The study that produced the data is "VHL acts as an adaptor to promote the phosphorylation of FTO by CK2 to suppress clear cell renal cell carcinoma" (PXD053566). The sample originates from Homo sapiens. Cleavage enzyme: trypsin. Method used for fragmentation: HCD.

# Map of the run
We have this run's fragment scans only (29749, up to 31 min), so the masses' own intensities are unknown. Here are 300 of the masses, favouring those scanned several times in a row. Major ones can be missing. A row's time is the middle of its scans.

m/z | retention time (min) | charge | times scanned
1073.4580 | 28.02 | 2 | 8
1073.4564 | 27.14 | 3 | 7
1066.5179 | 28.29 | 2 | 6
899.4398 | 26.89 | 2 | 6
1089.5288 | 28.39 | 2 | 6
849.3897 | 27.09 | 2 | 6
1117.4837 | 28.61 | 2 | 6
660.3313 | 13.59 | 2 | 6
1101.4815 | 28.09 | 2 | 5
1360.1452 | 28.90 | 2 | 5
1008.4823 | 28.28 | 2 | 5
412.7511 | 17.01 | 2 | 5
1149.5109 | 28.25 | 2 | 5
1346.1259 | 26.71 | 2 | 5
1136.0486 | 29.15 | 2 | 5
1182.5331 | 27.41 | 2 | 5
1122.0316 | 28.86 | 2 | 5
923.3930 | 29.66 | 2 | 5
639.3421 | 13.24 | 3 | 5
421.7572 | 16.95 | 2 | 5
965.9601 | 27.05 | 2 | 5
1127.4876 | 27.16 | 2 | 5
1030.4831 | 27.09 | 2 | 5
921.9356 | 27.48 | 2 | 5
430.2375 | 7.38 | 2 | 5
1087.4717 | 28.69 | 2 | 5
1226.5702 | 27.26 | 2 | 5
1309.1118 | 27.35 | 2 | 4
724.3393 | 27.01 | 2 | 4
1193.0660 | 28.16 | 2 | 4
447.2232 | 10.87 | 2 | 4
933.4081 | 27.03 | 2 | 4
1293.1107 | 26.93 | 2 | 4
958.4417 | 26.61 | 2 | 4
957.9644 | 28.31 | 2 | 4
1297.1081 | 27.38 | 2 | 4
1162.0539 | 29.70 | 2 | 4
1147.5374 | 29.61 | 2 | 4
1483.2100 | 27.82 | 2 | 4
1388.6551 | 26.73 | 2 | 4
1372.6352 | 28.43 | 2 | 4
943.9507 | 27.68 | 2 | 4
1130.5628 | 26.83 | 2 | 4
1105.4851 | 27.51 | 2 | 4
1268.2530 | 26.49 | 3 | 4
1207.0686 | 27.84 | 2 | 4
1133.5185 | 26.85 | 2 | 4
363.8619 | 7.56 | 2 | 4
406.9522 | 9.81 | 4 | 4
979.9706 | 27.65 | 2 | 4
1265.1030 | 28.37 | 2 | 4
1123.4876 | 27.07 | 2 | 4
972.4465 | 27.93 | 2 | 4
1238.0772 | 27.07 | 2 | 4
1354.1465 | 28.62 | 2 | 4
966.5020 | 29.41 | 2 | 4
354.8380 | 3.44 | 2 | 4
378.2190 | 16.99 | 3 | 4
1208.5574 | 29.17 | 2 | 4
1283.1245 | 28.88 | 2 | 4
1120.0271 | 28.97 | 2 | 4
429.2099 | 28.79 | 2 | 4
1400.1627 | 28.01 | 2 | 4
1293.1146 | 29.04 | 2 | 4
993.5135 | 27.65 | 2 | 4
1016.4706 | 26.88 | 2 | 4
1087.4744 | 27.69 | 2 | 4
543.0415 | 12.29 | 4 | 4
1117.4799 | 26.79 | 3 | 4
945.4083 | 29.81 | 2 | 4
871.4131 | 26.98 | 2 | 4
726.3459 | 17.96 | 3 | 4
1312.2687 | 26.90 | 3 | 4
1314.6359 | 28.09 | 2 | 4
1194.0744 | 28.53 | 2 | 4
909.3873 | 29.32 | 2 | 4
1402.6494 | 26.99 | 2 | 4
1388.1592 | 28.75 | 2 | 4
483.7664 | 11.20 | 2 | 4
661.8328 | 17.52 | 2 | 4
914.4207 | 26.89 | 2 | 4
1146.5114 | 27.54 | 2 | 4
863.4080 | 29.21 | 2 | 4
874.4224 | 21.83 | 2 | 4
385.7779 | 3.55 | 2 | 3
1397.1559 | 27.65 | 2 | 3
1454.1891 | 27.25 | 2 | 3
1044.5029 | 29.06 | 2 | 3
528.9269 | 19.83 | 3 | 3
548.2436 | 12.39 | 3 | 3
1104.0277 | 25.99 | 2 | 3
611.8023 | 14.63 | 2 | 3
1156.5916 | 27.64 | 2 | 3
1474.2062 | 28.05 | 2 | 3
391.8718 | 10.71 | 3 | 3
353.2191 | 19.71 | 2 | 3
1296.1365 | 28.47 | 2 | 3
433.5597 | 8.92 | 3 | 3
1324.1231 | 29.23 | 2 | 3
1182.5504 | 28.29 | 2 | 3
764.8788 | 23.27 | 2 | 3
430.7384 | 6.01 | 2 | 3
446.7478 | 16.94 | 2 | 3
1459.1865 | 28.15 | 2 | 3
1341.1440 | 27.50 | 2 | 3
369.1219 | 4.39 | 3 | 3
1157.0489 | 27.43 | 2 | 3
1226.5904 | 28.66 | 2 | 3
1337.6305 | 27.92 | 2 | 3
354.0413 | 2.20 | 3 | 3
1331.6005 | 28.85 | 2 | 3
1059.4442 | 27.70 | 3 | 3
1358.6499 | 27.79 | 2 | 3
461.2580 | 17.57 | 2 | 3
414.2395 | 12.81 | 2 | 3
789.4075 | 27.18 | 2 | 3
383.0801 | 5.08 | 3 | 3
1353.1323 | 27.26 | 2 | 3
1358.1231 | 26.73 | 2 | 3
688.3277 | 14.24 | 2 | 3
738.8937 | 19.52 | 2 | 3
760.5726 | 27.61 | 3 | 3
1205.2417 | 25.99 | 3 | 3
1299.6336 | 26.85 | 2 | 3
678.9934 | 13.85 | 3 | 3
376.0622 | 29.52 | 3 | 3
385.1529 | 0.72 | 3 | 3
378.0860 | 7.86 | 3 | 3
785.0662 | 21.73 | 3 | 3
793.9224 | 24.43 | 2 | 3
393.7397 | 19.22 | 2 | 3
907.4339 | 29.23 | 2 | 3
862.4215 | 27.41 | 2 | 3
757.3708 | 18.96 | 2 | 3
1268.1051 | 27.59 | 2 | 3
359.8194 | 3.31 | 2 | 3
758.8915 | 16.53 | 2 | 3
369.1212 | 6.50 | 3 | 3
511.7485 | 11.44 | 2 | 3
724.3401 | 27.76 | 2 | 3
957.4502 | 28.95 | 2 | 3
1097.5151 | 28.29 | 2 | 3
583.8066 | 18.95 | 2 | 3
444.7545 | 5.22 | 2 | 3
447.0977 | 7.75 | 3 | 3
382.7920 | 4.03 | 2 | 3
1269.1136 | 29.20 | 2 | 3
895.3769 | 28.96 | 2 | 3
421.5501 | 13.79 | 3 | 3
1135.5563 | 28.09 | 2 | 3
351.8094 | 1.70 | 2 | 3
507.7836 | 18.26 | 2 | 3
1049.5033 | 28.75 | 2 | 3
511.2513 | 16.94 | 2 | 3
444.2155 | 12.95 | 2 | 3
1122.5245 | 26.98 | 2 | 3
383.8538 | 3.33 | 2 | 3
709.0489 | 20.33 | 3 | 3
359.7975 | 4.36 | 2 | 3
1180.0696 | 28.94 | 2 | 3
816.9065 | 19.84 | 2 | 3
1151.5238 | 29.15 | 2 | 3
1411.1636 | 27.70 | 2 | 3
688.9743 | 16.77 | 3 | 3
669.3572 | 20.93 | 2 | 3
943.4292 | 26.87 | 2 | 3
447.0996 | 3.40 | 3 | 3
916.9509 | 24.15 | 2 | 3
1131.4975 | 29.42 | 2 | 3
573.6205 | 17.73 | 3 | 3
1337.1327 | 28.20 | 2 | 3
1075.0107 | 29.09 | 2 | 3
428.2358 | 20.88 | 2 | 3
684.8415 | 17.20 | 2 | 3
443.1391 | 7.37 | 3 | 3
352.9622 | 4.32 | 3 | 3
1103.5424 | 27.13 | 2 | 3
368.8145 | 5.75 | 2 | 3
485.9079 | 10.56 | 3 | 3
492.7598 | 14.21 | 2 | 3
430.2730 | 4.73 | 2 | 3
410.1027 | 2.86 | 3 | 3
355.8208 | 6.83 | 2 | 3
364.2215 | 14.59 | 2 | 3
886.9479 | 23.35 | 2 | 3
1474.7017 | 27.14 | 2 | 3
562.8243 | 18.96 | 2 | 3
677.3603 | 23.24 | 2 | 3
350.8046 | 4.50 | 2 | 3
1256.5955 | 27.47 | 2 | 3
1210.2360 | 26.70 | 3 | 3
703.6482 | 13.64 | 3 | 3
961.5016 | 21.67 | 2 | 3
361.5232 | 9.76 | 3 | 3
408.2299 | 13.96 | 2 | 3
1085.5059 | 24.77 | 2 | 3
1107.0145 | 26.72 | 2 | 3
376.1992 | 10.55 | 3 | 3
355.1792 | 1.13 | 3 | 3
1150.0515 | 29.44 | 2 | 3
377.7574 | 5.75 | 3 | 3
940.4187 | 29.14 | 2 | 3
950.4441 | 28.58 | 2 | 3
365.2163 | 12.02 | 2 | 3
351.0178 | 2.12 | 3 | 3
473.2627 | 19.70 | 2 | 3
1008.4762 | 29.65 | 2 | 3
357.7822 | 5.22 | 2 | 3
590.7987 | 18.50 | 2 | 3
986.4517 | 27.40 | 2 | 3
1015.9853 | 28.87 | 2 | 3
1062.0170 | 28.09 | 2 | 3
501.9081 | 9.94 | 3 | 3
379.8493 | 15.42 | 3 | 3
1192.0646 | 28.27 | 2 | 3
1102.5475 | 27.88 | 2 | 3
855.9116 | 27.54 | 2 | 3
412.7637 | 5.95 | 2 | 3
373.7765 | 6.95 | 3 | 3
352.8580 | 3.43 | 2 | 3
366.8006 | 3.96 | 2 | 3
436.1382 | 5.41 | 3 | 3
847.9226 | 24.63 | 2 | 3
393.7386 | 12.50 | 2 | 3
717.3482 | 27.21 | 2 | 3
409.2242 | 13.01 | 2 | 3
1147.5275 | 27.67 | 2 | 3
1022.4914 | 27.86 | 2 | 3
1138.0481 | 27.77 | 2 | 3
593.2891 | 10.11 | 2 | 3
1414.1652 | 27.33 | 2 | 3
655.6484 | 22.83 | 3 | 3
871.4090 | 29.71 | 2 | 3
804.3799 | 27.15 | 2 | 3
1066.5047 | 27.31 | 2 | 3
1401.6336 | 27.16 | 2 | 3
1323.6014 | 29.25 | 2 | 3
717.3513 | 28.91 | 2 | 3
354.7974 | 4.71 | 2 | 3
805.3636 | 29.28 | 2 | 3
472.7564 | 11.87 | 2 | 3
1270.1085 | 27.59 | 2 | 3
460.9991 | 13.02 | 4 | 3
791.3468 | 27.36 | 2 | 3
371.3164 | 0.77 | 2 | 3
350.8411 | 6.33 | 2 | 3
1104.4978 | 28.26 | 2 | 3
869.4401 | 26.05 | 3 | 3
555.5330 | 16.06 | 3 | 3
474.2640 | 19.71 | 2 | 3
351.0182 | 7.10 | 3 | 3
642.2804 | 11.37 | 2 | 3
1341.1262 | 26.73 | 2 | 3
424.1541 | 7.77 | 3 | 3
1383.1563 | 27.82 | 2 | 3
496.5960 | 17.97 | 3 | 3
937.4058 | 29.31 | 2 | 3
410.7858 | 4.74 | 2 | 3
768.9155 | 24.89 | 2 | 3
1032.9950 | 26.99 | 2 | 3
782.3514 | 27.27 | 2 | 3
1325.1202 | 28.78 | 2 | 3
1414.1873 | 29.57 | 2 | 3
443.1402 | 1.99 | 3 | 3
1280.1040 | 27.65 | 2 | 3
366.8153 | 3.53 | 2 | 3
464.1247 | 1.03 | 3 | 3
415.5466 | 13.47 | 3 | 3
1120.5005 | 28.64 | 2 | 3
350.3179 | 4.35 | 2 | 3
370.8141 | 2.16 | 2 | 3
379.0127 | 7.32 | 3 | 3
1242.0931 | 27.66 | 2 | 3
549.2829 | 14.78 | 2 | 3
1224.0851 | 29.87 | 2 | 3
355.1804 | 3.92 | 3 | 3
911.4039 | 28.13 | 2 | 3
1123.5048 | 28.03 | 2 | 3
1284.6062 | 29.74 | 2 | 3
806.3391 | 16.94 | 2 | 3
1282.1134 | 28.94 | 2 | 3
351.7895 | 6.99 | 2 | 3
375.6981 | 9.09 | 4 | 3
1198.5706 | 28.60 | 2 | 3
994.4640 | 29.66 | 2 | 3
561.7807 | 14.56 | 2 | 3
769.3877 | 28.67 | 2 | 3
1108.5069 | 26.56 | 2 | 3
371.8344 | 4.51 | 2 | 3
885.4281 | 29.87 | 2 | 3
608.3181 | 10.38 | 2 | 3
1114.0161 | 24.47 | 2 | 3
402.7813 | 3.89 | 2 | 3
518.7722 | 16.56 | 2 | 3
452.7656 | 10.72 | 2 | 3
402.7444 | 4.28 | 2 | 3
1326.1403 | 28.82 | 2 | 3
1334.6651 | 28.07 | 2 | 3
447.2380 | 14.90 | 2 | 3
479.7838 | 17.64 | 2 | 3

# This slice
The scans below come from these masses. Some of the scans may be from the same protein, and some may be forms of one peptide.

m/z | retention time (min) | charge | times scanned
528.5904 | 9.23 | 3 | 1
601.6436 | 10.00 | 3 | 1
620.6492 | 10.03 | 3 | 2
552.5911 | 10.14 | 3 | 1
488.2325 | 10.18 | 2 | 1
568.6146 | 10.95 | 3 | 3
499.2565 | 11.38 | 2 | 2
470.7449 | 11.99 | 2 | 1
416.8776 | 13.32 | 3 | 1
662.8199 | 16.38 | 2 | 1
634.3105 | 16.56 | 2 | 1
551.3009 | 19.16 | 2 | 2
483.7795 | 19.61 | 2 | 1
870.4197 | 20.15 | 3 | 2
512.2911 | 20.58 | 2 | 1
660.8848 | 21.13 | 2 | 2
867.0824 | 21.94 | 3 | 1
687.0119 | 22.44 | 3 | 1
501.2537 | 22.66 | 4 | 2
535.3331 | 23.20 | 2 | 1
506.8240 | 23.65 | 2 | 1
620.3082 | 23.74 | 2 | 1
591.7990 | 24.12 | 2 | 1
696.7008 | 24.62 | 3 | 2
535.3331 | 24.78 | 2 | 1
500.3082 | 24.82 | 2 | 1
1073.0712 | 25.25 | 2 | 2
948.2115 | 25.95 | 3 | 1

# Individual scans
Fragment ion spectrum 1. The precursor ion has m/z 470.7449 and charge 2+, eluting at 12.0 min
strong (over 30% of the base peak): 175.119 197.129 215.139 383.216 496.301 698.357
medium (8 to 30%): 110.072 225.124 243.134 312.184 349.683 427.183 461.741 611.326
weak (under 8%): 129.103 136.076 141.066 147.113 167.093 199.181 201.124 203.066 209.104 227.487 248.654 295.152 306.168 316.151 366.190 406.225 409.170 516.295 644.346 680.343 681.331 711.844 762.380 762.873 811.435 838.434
Sequence: ELSDIAHR, confident, 99%
What each peak is:
mz,ion
698.357,y6
215.139,a2
383.216,y3
496.301,y4
175.119,y1
611.326,y5
225.124,b2-H2O
243.134,b2
461.741,precursor-H2O 2+
110.072,Imm-H
349.683,y6 2+
427.183,b4-H2O
203.066,internal SD
248.654,y4 2+
681.331,y6-NH3
201.124,internal LS
295.152,y2-NH3
209.104,internal AH
366.190,y3-NH3
680.343,y6-H2O
406.225,y7 2+
316.151,internal LSD
306.168,y5 2+

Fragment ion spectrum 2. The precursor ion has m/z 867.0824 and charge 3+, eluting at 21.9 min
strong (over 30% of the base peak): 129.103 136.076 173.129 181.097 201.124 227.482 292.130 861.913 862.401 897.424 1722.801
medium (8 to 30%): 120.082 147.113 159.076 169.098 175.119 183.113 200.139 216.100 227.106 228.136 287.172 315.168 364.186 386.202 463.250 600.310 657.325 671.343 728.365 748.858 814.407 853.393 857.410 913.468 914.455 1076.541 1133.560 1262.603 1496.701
Sequence: SLYQSAGVAPESFEYIE[Carbamidomethyl]AHGTGTK, tentative, 40%; else SLYQSAGVAPESFEYIEAH[Carbamidomethyl]GTGTK, doubtful, 25%; else SLYQSAGVAPESFE[Carbamidomethyl]YIEAHGTGTK, doubtful, 10%; else something unlisted, doubtful, 25%
What each peak is for the leading candidate:
mz,ion
136.076,Imm-Y
173.129,a2
861.913,y15 2+
292.130,internal YQ
1722.801,y15
201.124,b2
129.103,y1-H2O
897.424,y16 2+
120.082,Imm-F
228.136,internal AGV
216.100,internal QS
1262.603,y11
463.250,y5
147.113,y1
159.076,internal SA
857.410,y8
183.113,b2-H2O
1133.560,y10
364.186,b3
671.343,y7
853.393,y15-NH3 2+
1496.701,y13
600.310,y6
169.098,internal AP
287.172,y3-H2O
748.858,y13 2+
315.168,internal SAGV

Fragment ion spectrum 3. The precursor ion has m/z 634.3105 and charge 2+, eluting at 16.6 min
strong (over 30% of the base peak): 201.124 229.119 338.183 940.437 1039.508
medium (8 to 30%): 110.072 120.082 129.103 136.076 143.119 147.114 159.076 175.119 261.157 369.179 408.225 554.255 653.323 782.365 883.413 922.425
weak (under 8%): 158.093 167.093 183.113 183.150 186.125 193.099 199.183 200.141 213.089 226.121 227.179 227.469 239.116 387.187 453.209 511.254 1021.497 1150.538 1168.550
Sequence: VEVGTEVTDYR, confident, 99%
What each peak is:
mz,ion
229.119,b2
940.437,y8
201.124,a2
338.183,y2
1039.508,y9
653.323,y5
175.119,y1
782.365,y6
883.413,y7
554.255,y4
136.076,Imm-Y
922.425,y8-H2O
159.076,internal GT
1021.497,y9-H2O
1168.550,y10
1150.538,y10-H2O
387.187,internal EVGT
511.254,y9-H2O 2+
453.209,y3
158.093,y1-NH3

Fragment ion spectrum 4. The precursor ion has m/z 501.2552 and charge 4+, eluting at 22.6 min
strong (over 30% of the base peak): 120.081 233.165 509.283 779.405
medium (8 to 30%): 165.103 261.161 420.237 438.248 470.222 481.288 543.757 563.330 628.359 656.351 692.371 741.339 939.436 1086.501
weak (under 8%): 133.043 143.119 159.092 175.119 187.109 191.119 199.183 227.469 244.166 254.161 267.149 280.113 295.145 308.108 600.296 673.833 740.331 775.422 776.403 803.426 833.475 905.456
Sequence: RPPSAFFLFC[Carbamidomethyl]SEYRPK, confident, 99%
What each peak is:
mz,ion
120.081,Imm-F
509.283,b5
233.165,internal FL-CO
779.405,y6
939.436,y7
656.351,b6
481.288,a5
1086.501,y8
470.222,y7 2+
543.757,y8 2+
628.359,a6
261.161,internal FL
563.330,y4
420.237,b4-H2O
438.248,b4
692.371,y5
803.426,b7
600.296,y9 2+
775.422,a7
267.149,internal FF-CO
244.166,y2
254.161,b2
308.108,internal FC[Carbamidomethyl]
295.145,internal FF
673.833,y10 2+
133.043,Imm-C(cam)
280.113,internal FC[Carbamidomethyl]-CO

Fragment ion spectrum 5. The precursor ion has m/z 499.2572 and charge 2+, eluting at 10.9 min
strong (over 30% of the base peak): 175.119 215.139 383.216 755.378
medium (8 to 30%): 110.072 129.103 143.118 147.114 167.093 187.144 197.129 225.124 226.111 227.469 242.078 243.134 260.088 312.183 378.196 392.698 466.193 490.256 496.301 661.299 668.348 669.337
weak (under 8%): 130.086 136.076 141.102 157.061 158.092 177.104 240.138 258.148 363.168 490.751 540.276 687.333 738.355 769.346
Relative to scan 1, the neutral mass is about 57.02 Da heavier. The peaks in common include that scan's b2, y1, y3 and y4. Moved by the same mass, divided by the ion's charge: scan 1's y5 to 668.348, y6 to 755.378, y6 2+ to 378.196.
Sequence: ELSD[Carbamidomethyl]IAHR, fairly confident, 90%
What each peak is:
mz,ion
755.378,y6
215.139,a2
175.119,y1
383.216,y3
668.348,y5
496.301,y4
312.183,y2
110.072,Imm-H
260.088,internal SD[Carbamidomethyl]
490.256,precursor-H2O 2+
378.196,y6 2+
242.078,internal SD[Carbamidomethyl]-H2O
243.134,b2
225.124,b2-H2O
158.092,y1-NH3
738.355,y6-NH3
240.138,y4-NH3 2+

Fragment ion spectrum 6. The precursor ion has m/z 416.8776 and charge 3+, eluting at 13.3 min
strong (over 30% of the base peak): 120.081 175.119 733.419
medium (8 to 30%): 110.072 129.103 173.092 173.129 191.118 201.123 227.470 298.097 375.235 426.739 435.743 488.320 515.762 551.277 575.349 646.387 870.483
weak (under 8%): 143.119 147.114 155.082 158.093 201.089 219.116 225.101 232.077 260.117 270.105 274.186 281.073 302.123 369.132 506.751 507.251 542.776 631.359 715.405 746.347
Sequence: FAC[Carbamidomethyl]HSASLTVR, confident, 99%
What each peak is:
mz,ion
120.081,Imm-F
733.419,y7
175.119,y1
375.235,y3
110.072,Imm-H
575.349,y5
646.387,y6
435.743,y8 2+
298.097,internal C[Carbamidomethyl]H
191.118,a2
426.739,y8-H2O 2+
173.129,internal SL-CO
201.123,internal SL
870.483,y8
488.320,y4
551.277,y10 2+
515.762,y9 2+
274.186,y2
369.132,internal AC[Carbamidomethyl]H
715.405,y7-H2O
507.251,y9-NH3 2+
219.116,b2
302.123,b5 2+
158.093,y1-NH3
506.751,y9-H2O 2+
232.077,internal AC[Carbamidomethyl]

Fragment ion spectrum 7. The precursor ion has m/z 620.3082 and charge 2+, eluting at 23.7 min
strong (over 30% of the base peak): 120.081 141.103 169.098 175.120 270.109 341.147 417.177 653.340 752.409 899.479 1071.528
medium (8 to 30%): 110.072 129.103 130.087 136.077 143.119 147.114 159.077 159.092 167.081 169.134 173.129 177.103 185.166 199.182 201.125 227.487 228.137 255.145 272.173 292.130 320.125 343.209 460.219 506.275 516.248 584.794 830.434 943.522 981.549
Sequence: APD[Carbamidomethyl]FVFYAPR, fairly confident, 90%
What each peak is:
mz,ion
1071.528,y8
653.340,y5
899.479,y7
752.409,y6
270.109,internal PD[Carbamidomethyl]
120.081,Imm-F
341.147,b3
175.120,y1
169.098,b2
417.177,internal PD[Carbamidomethyl]F
141.103,a2
506.275,y4
136.077,Imm-Y
272.173,y2
255.145,y2-NH3
584.794,y9 2+
292.130,internal D[Carbamidomethyl]F-CO
343.209,y3
320.125,internal D[Carbamidomethyl]F
516.248,internal PD[Carbamidomethyl]FV

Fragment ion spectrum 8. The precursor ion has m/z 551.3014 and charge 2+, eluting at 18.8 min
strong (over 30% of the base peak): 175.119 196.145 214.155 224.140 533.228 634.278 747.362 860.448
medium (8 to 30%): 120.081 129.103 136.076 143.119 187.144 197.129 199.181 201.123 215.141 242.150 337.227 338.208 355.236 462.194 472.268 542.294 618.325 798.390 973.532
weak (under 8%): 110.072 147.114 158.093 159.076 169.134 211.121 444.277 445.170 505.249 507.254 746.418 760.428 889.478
Sequence: QLLLTADD[Carbamidomethyl]R, tentative, 40%; else QLLLTAD[Carbamidomethyl]DR, doubtful, 35%; else something unlisted, doubtful, 25%
What each peak is for the leading candidate:
mz,ion
634.278,y5
860.448,y7
747.362,y6
214.155,a2
175.119,y1
533.228,y4
224.140,b2-H2O
197.129,internal LT-H2O
242.150,b2
542.294,precursor-H2O 2+
355.236,b3
187.144,internal LT-CO
337.227,b3-H2O
338.208,b3-NH3
973.532,y8
462.194,y3
215.141,internal LT
445.170,y3-NH3
158.093,y1-NH3

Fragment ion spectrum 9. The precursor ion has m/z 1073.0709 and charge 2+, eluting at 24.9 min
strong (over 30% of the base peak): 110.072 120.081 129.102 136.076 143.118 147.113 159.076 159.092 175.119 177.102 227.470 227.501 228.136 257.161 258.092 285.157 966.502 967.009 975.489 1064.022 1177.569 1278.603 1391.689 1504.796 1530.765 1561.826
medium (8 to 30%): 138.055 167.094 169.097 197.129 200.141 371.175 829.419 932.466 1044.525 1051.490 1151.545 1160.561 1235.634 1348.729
Sequence: VNPC[Carbamidomethyl]IGGVILFH[Carbamidomethyl]ETLYQK, doubtful, 25%; else VNPC[Carbamidomethyl]IGGVILFHE[Carbamidomethyl]TLYQK, doubtful, 15%; else something unlisted, tentative, 60%
What each peak is for the leading candidate:
mz,ion
136.076,Imm-Y
967.009,y16 2+ 13C
1561.826,y13
129.102,y1-H2O
1504.796,y12
975.489,y7
966.502,y16 2+
120.081,Imm-F
110.072,Imm-H
147.113,y1
257.161,y2-H2O
1235.634,y9
1348.729,y10
371.175,internal PC[Carbamidomethyl]I

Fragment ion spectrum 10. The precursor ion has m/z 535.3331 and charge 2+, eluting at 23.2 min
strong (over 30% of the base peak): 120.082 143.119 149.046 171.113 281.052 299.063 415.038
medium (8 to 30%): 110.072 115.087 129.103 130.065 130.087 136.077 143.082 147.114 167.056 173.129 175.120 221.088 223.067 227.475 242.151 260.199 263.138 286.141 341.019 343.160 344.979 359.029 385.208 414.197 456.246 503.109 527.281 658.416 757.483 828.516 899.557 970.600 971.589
Sequence: VAAAVD[Carbamidomethyl]LIIK, leaning, 65%; else something unlisted, doubtful, 35%
What each peak is:
mz,ion
143.119,a2
171.113,b2
899.557,y8
757.483,y6
242.151,b3
147.114,y1
828.516,y7
658.416,y5
129.103,y1-H2O
970.600,y9
130.087,y1-NH3
456.246,internal AVD[Carbamidomethyl]L
343.160,internal AVD[Carbamidomethyl]
260.199,y2
385.208,internal VD[Carbamidomethyl]L
414.197,internal AAVD[Carbamidomethyl]

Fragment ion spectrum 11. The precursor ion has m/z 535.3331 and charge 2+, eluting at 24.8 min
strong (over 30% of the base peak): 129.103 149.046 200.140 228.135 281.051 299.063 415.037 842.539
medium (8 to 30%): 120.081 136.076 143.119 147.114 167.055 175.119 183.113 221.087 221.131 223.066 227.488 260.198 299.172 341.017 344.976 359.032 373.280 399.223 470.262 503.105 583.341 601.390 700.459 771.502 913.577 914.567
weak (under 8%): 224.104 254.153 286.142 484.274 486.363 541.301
Sequence: [Carbamidomethyl]-VAAAVDLIIK, leaning, 80%; else something unlisted, doubtful, 20%
What each peak is:
mz,ion
129.103,a1
200.140,a2
842.539,y8
228.135,b2
913.577,y9
147.114,y1
771.502,y7
260.198,y2
399.223,internal AVDL
299.172,b3
373.280,y3
700.459,y6
601.390,y5
286.142,internal AVD
486.363,y4

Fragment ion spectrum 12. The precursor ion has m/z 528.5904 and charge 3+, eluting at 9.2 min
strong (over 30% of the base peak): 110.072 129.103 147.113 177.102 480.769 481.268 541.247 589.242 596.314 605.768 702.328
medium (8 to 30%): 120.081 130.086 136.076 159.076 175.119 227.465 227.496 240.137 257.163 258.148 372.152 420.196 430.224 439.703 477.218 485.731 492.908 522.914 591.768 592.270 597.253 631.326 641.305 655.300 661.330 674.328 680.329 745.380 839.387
Sequence: [Carbamyl]-RMEELHNQEVQK, leaning, 65%; else something unlisted, doubtful, 35%
What each peak is:
mz,ion
702.328,b5
605.768,b9 2+
129.103,y1-H2O
110.072,Imm-H
589.242,b4
147.113,y1
541.247,b8 2+
477.218,b7 2+
655.300,b10 2+
522.914,precursor-NH3 3+
420.196,b6 2+
597.253,b9-NH3 2+
745.380,y6
130.086,y1-NH3
258.148,y2-NH3
372.152,internal NQE
674.328,a5
839.387,b6
257.163,y2-H2O

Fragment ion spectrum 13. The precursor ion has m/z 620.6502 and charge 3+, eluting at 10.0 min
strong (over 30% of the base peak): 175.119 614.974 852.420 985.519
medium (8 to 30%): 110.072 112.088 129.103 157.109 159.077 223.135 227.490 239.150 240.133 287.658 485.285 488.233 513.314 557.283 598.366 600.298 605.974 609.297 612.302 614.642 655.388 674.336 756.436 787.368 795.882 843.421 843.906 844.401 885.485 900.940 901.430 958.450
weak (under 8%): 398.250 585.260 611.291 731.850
Sequence: RLQSIGTENTE[Carbamidomethyl]ENRR, leaning, 65%; else something unlisted, doubtful, 35%
What each peak is:
mz,ion
614.974,precursor-NH3 3+
852.420,y14 2+
175.119,y1
159.077,internal GT
223.135,y3 2+
614.642,precursor-H2O 3+
844.401,y6-NH3
756.436,b7
655.388,b6
485.285,b4
787.368,y13-NH3 2+
598.366,b5
843.906,y14-NH3 2+
287.658,y4 2+
488.233,y7 2+
885.485,b8
557.283,y4-NH3
795.882,y13 2+
157.109,y1-H2O
112.088,Imm-R-NH3
958.450,y7-NH3
843.421,b14 2+
731.850,y12 2+
398.250,b3

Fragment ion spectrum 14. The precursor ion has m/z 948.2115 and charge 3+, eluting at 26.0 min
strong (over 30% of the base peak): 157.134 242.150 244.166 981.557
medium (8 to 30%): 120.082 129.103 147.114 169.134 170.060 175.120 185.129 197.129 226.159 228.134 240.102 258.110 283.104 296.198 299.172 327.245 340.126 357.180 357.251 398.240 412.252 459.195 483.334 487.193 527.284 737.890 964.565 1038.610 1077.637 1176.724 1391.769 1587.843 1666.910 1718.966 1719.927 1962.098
Sequence: ALGLGVEQLPVVFEDVVLH[Carbamidomethyl]QATILPK, doubtful, 35%; else something unlisted, leaning, 65%
What each peak is:
mz,ion
244.166,y2
242.150,b3
981.557,y17 2+
157.134,a2
185.129,b2
296.198,internal PVV
197.129,internal PV
357.251,y3
258.110,internal EQ
228.134,internal GLG
169.134,internal PV-CO
1962.098,y17
129.103,y1-H2O
120.082,Imm-F
964.565,y8
1666.910,b16
1077.637,b11
412.252,b5
357.180,internal VEQ
1176.724,y10
147.114,y1

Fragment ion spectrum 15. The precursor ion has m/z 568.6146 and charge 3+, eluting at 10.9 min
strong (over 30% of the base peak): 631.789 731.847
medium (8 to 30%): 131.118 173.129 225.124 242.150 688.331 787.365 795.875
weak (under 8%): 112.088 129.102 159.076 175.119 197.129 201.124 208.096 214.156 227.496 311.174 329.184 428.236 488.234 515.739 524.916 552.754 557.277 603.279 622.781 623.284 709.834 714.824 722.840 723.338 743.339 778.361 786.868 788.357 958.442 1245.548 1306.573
Sequence: LQSIGTENTE[Carbamidomethyl]ENRR, leaning, 65%; else LQSIGTENTEE[Carbamidomethyl]NRR, doubtful, 10%; else something unlisted, doubtful, 25%
What each peak is for the leading candidate:
mz,ion
731.847,y12 2+
631.789,y10 2+
787.365,y13-NH3 2+
688.331,y11 2+
242.150,b2
795.875,y13 2+
173.129,internal SI-CO
225.124,b2-NH3
175.119,y1
723.338,y12-NH3 2+
603.279,y9 2+
722.840,y12-H2O 2+
488.234,y7 2+
1245.548,y10-NH3
311.174,b3-H2O
329.184,b3
623.284,y10-H2O 2+ 13C
552.754,y8 2+
622.781,y10-H2O 2+
786.868,y13-H2O 2+
159.076,internal GT
557.277,y4-NH3
743.339,y5-NH3
201.124,internal SI
428.236,y3-NH3
958.442,y7-NH3
214.156,a2
112.088,Imm-R-NH3

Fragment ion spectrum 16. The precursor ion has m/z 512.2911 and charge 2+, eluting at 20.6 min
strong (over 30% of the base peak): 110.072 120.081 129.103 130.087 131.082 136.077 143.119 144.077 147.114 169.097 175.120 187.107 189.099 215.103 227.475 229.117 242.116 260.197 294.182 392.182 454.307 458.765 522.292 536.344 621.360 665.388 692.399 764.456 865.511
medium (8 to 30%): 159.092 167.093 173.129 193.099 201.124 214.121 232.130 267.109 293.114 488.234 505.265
Sequence: [Carbamidomethyl]-TTVEYLIK, fairly confident, 90%
What each peak is:
mz,ion
147.114,y1
129.103,y1-H2O
764.456,y6
665.388,y5
131.082,a1
136.077,Imm-Y
392.182,internal VEY
260.197,y2
130.087,y1-NH3
865.511,y7
536.344,y4
242.116,b2-H2O
232.130,a2
505.265,internal VEYL
488.234,b4

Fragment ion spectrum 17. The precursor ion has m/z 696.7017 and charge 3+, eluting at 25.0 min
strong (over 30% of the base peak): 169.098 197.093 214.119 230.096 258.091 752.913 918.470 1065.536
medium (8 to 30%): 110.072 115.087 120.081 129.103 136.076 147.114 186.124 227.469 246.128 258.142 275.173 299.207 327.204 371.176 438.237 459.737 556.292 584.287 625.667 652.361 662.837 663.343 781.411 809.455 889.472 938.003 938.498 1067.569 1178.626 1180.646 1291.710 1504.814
Sequence: VNPC[Carbamidomethyl]IGGVILFHETLYQK, confident, 99%
What each peak is:
mz,ion
258.091,internal PC[Carbamidomethyl]
214.119,b2
230.096,internal PC[Carbamidomethyl]-CO
1065.536,y8
918.470,y7
197.093,b2-NH3
752.913,y13 2+
1178.626,y9
625.667,y16 3+
1504.814,y13
584.287,b5
809.455,y14 2+
781.411,y6
1291.710,y10
371.176,internal PC[Carbamidomethyl]I
129.103,y1-H2O
327.204,internal IGGV
186.124,a2
652.361,y5
938.498,y16 2+ 13C
147.114,y1
438.237,y3
459.737,y7 2+
889.472,y15 2+
110.072,Imm-H
258.142,y2-NH3
275.173,y2
136.076,Imm-Y
556.292,a5
938.003,y16 2+
120.081,Imm-F

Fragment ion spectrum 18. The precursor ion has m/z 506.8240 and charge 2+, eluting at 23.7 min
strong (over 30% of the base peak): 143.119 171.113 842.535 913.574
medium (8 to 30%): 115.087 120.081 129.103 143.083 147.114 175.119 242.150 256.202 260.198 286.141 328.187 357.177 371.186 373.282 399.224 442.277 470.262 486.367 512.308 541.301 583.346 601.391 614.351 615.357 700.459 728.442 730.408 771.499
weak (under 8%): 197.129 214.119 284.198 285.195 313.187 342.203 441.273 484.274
Sequence: VAAAVDLIIK, confident, 99%
What each peak is:
mz,ion
143.119,a2
171.113,b2
842.535,y8
913.574,y9
771.499,y7
242.150,b3
700.459,y6
601.391,y5
260.198,y2
486.367,y4
399.224,internal AVDL
147.114,y1
373.282,y3
143.083,internal AA
115.087,internal AA-CO
328.187,internal VDL
357.177,internal AAVD
286.141,internal AVD
129.103,y1-H2O
342.203,internal DLI
441.273,internal VDLI
214.119,internal AAA
313.187,b4
285.195,a4

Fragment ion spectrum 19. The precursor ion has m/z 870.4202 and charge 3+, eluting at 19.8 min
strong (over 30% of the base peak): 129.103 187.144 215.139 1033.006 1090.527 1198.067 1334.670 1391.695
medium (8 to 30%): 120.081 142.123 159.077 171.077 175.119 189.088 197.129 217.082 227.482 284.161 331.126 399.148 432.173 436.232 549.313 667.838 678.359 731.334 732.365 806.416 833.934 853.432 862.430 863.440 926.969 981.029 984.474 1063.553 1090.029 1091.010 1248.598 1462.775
Sequence: ITSENPDE[Carbamidomethyl]GFKPSSGTVQELNFR, tentative, 60%; else ITSENPD[Carbamidomethyl]EGFKPSSGTVQELNFR, doubtful, 10%; else something unlisted, doubtful, 30%
What each peak is for the leading candidate:
mz,ion
1334.670,y12
1033.006,y18 2+
187.144,a2
1198.067,y21 2+
215.139,b2
1090.527,y19 2+ 13C
806.416,y6
175.119,y1
197.129,b2-H2O
1248.598,y22 2+
217.082,internal SE
284.161,b3-H2O
731.334,internal PDE[Carbamidomethyl]GFK
926.969,y16 2+
1090.029,y19 2+
549.313,y4
159.077,internal GT
331.126,internal SEN
678.359,y5
436.232,y3
667.838,y12 2+
1063.553,y9
189.088,internal TS
432.173,internal TSEN
833.934,y15 2+
984.474,y17 2+
120.081,Imm-F
1462.775,y13
171.077,internal TS-H2O

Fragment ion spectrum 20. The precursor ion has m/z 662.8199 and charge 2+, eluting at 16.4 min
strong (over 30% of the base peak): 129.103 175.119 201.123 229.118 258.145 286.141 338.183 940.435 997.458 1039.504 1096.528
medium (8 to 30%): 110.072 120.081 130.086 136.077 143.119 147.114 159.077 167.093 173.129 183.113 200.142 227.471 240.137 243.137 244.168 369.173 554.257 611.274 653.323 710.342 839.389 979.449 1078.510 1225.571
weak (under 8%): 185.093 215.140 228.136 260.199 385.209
Sequence: VEVGTEVTD[Carbamidomethyl]YR, tentative, 40%; else VEVGTE[Carbamidomethyl]VTDYR, doubtful, 30%; else something unlisted, doubtful, 30%
What each peak is for the leading candidate:
mz,ion
229.118,b2
997.458,y8
201.123,a2
1096.528,y9
338.183,y2
940.435,y7
258.145,internal VGT
286.141,internal EVG
175.119,y1
839.389,y6
710.342,y5
159.077,internal GT
611.274,y4
136.077,Imm-Y
979.449,y8-H2O
1225.571,y10
1078.510,y9-H2O
385.209,b4

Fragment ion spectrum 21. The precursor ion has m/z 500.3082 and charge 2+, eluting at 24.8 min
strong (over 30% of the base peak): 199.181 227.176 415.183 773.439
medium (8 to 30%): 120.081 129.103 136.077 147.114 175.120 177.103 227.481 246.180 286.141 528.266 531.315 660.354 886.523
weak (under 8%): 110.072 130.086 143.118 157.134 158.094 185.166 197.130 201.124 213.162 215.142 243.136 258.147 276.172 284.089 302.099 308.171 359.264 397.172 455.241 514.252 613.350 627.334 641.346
Sequence: LLLED[Carbamidomethyl]LVK, leaning, 75%; else something unlisted, doubtful, 25%
What each peak is:
mz,ion
199.181,a2
773.439,y6
415.183,internal LED[Carbamidomethyl]
227.176,b2
660.354,y5
886.523,y7
528.266,internal LLED[Carbamidomethyl]
531.315,y4
147.114,y1
286.141,internal D[Carbamidomethyl]L
129.103,y1-H2O
246.180,y2
258.147,internal D[Carbamidomethyl]L-CO
302.099,internal ED[Carbamidomethyl]
397.172,internal LED[Carbamidomethyl]-H2O
130.086,y1-NH3
514.252,internal ED[Carbamidomethyl]LV
243.136,internal LE
359.264,y3
185.166,internal LV-CO
613.350,a5
284.089,internal ED[Carbamidomethyl]-H2O
213.162,internal LV
641.346,b5

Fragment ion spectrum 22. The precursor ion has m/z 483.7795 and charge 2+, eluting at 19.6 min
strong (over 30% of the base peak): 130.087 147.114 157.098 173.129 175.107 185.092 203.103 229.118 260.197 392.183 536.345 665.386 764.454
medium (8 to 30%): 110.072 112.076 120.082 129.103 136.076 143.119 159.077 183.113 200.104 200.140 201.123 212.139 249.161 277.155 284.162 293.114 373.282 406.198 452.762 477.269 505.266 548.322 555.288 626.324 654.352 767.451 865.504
Against scan 16, the neutral mass is about 57.02 Da lighter. Shared peaks include that scan's y1, y2, y4, y5, y6 and y7.
Sequence: TTVEYLIK, confident, 99%
What each peak is:
mz,ion
175.107,a2
130.087,y1-NH3
764.454,y6
665.386,y5
392.183,internal VEY
203.103,b2
147.114,y1
260.197,y2
173.129,internal TV-CO
229.118,internal VE
185.092,b2-H2O
536.345,y4
406.198,internal EYL
129.103,y1-H2O
505.266,internal VEYL
293.114,internal EY
373.282,y3
201.123,internal TV
136.076,Imm-Y
865.504,y7
277.155,internal YL
284.162,b3-H2O
183.113,internal TV-H2O
249.161,internal YL-CO

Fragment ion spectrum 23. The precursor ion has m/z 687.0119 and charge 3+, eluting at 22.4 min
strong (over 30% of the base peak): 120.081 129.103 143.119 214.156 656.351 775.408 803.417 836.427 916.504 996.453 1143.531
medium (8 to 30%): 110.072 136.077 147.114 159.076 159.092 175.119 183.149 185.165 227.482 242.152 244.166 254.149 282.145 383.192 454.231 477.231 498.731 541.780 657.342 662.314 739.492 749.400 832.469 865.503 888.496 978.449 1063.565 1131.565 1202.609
Relative to scan 4, the neutral mass is about 57.02 Da heavier. Shared peaks include scan 4's b6, b7 and y2. Shifted by that mass, divided by the ion's charge: scan 4's y5 to 749.400, y6 to 836.427, y7 to 996.453, y7 2+ to 498.731, y8 to 1143.531.
Sequence: RPPSAFFLFC[Carbamidomethyl]SE[Carbamidomethyl]YRPK, leaning, 70%; else something unlisted, doubtful, 30%
What each peak is:
mz,ion
120.081,Imm-F
803.417,b7
129.103,y1-H2O
836.427,y6
656.351,b6
996.453,y7
1143.531,y8
916.504,b8
136.077,Imm-Y
282.145,internal PPS
147.114,y1
244.166,y2
978.449,y7-H2O
159.076,internal SA
1063.565,b9
749.400,y5
498.731,y7 2+

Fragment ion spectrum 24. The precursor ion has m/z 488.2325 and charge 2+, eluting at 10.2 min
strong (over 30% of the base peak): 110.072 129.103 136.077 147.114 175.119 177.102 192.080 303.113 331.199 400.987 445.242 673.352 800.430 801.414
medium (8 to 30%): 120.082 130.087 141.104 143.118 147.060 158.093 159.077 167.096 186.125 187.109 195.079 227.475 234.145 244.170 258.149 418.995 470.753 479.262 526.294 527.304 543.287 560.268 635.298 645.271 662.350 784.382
Sequence: [Carbamyl]-MQLDNPSK, fairly confident, 90%
What each peak is:
mz,ion
129.103,y1-H2O
673.352,y6
331.199,y3
303.113,b2
147.114,y1
801.414,y7
445.242,y4
784.382,y7-NH3
234.145,y2
130.087,y1-NH3
560.268,y5
147.060,a1
645.271,b5

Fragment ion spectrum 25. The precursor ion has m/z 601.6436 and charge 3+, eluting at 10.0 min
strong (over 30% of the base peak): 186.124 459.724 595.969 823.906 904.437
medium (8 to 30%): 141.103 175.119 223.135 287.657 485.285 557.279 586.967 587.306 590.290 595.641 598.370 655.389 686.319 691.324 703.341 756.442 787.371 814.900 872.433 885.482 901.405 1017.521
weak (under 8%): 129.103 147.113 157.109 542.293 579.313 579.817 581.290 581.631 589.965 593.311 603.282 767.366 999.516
Sequence: RLQSIGTENTEENRR, confident, 99%
What each peak is:
mz,ion
595.969,precursor-NH3 3+
823.906,y14 2+
459.724,y7 2+
175.119,y1
595.641,precursor-H2O 3+
223.135,y3 2+
885.482,b8
686.319,y5-NH3
655.389,b6
814.900,b14 2+
557.279,y4-NH3
598.370,b5
287.657,y4 2+
485.285,b4
703.341,y5
901.405,y7-NH3
756.442,b7
787.371,y6-NH3
999.516,b9
767.366,y13 2+
157.109,y1-H2O
603.282,y10 2+

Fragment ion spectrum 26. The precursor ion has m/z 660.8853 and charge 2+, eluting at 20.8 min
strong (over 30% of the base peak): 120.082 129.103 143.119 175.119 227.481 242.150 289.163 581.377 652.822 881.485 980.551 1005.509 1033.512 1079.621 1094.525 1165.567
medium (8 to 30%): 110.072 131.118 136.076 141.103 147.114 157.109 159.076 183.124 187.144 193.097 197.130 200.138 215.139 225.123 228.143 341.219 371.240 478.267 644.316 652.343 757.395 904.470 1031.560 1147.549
Sequence: LQVVD[Carbamidomethyl]QPLPVR, leaning, 75%; else something unlisted, doubtful, 25%
What each peak is:
mz,ion
242.150,b2
1079.621,y9
175.119,y1
980.551,y8
881.485,y7
581.377,y5
341.219,b3
225.123,b2-NH3
371.240,y3
157.109,y1-H2O

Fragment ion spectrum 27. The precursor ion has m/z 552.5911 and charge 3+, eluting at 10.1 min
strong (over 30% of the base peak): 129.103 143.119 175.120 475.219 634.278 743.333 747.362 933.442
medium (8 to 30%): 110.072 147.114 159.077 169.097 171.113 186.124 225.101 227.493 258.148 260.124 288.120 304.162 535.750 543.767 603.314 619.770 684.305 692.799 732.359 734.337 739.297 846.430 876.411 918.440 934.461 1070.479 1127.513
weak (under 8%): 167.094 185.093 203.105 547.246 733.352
Sequence: AVTEQGH[Carbamidomethyl]ELSNEER, tentative, 55%; else AVTEQGHE[Carbamidomethyl]LSNEER, doubtful, 10%; else AVTE[Carbamidomethyl]QGHELSNEER, doubtful, 5%; else something unlisted, doubtful, 30%
What each peak is for the leading candidate:
mz,ion
143.119,a2
743.333,y12 2+
747.362,y6
634.278,y5
175.120,y1
171.113,b2
304.162,y2
110.072,Imm-H
876.411,y7
535.750,y8 2+
1127.513,y9
1070.479,y8
692.799,y11 2+
619.770,y10-NH3 2+
734.337,y12-H2O 2+
684.305,y11-NH3 2+
547.246,y4

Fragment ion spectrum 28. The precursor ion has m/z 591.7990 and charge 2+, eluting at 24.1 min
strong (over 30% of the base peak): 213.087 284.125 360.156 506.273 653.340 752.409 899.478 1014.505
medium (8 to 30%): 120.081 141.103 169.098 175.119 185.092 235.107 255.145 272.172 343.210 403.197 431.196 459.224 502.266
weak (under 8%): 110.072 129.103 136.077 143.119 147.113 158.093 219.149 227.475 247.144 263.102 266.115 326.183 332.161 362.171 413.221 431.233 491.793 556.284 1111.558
Relative to scan 7, the neutral mass is about 57.02 Da lighter. The peaks in common include scan 7's b2, y1, y2, y3, y4, y5, y6 and y7. Moved by the same mass, divided by the ion's charge: that scan's b3 to 284.125, y8 to 1014.505, y9 2+ to 556.284.
Sequence: APDFVFYAPR, confident, 99%
What each peak is:
mz,ion
653.340,y5
1014.505,y8
213.087,internal PD
752.409,y6
899.478,y7
360.156,internal PDF
506.273,y4
284.125,b3
141.103,a2
255.145,y2-NH3
403.197,a4
120.081,Imm-F
175.119,y1
169.098,b2
343.210,y3
272.172,y2
185.092,internal PD-CO
235.107,internal YA
431.196,b4
459.224,internal PDFV
136.077,Imm-Y
219.149,internal FV-CO
556.284,y9 2+
1111.558,y9
263.102,internal DF
247.144,internal FV
362.171,internal DFV
266.115,b3-H2O
326.183,y3-NH3
332.161,internal YAP
158.093,y1-NH3

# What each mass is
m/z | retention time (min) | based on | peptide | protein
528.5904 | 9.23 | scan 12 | [Carbamyl]-RMEELHNQEVQK (uncertain) | NONO, if the peptide is right
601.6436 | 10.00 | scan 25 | RLQSIGTENTEENRR | ALDOA
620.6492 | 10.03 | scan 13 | RLQSIGTENTE[Carbamidomethyl]ENRR (uncertain) | ALDOA, if the peptide is right
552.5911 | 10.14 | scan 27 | AVTEQGH[Carbamidomethyl]ELSNEER (uncertain) | YWHAB, if the peptide is right
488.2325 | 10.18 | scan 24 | [Carbamyl]-MQLDNPSK | ACACA
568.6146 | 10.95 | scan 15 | LQSIGTENTE[Carbamidomethyl]ENRR (uncertain) | ALDOA, if the peptide is right
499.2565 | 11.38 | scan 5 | ELSD[Carbamidomethyl]IAHR | ALDOA
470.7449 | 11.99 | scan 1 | ELSDIAHR | ALDOA
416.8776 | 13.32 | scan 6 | FAC[Carbamidomethyl]HSASLTVR | NONO
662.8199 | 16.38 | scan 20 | VEVGTEVTD[Carbamidomethyl]YR (only a guess) | ACACA, if the peptide is right
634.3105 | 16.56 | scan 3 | VEVGTEVTDYR | ACACA
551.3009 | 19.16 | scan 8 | QLLLTADD[Carbamidomethyl]R (only a guess) | ALDOA, if the peptide is right
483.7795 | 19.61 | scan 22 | TTVEYLIK | ACACA
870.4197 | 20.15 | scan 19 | ITSENPDE[Carbamidomethyl]GFKPSSGTVQELNFR (uncertain) | ACACA (or a close relative), if the peptide is right
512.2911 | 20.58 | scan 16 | [Carbamidomethyl]-TTVEYLIK | ACACA
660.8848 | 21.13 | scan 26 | LQVVD[Carbamidomethyl]QPLPVR (uncertain) | FASN, if the peptide is right
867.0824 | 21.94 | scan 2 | SLYQSAGVAPESFEYIE[Carbamidomethyl]AHGTGTK (only a guess) | FASN, if the peptide is right
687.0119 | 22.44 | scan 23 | RPPSAFFLFC[Carbamidomethyl]SE[Carbamidomethyl]YRPK (uncertain) | HMGB1, if the peptide is right
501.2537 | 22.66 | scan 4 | RPPSAFFLFC[Carbamidomethyl]SEYRPK | HMGB1
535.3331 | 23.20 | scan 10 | VAAAVD[Carbamidomethyl]LIIK (uncertain) | FASN, if the peptide is right
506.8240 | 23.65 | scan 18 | VAAAVDLIIK | FASN
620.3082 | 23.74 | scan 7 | APD[Carbamidomethyl]FVFYAPR | EZR (or a close relative)
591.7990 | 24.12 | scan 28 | APDFVFYAPR | EZR (or a close relative)
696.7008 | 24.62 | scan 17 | VNPC[Carbamidomethyl]IGGVILFHETLYQK | ALDOA
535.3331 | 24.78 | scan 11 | [Carbamidomethyl]-VAAAVDLIIK (uncertain) | FASN, if the peptide is right
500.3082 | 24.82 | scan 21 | LLLED[Carbamidomethyl]LVK (uncertain) | ACACA, if the peptide is right
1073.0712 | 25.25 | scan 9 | VNPC[Carbamidomethyl]IGGVILFH[Carbamidomethyl]ETLYQK (only a guess) | ALDOA, if the peptide is right
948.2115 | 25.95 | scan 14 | ALGLGVEQLPVVFEDVVLH[Carbamidomethyl]QATILPK (only a guess) | FASN, if the peptide is right

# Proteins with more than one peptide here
- Scans 1, 5, 17 and 25: 3 peptides of Fructose-bisphosphate aldolase A (ALDOA, P04075). These scans cover residues 15-22, 43-57 and 70-87 of its 364 residues. Scans 8, 9, 13 and 15 may belong here too.
- Scans 3, 16, 22 and 24: 3 peptides of Acetyl-CoA carboxylase 1 (ACACA, Q13085). These scans cover residues 589-596, 818-825 and 1410-1420 of its 2346 residues. Scans 19, 20 and 21 may belong here too.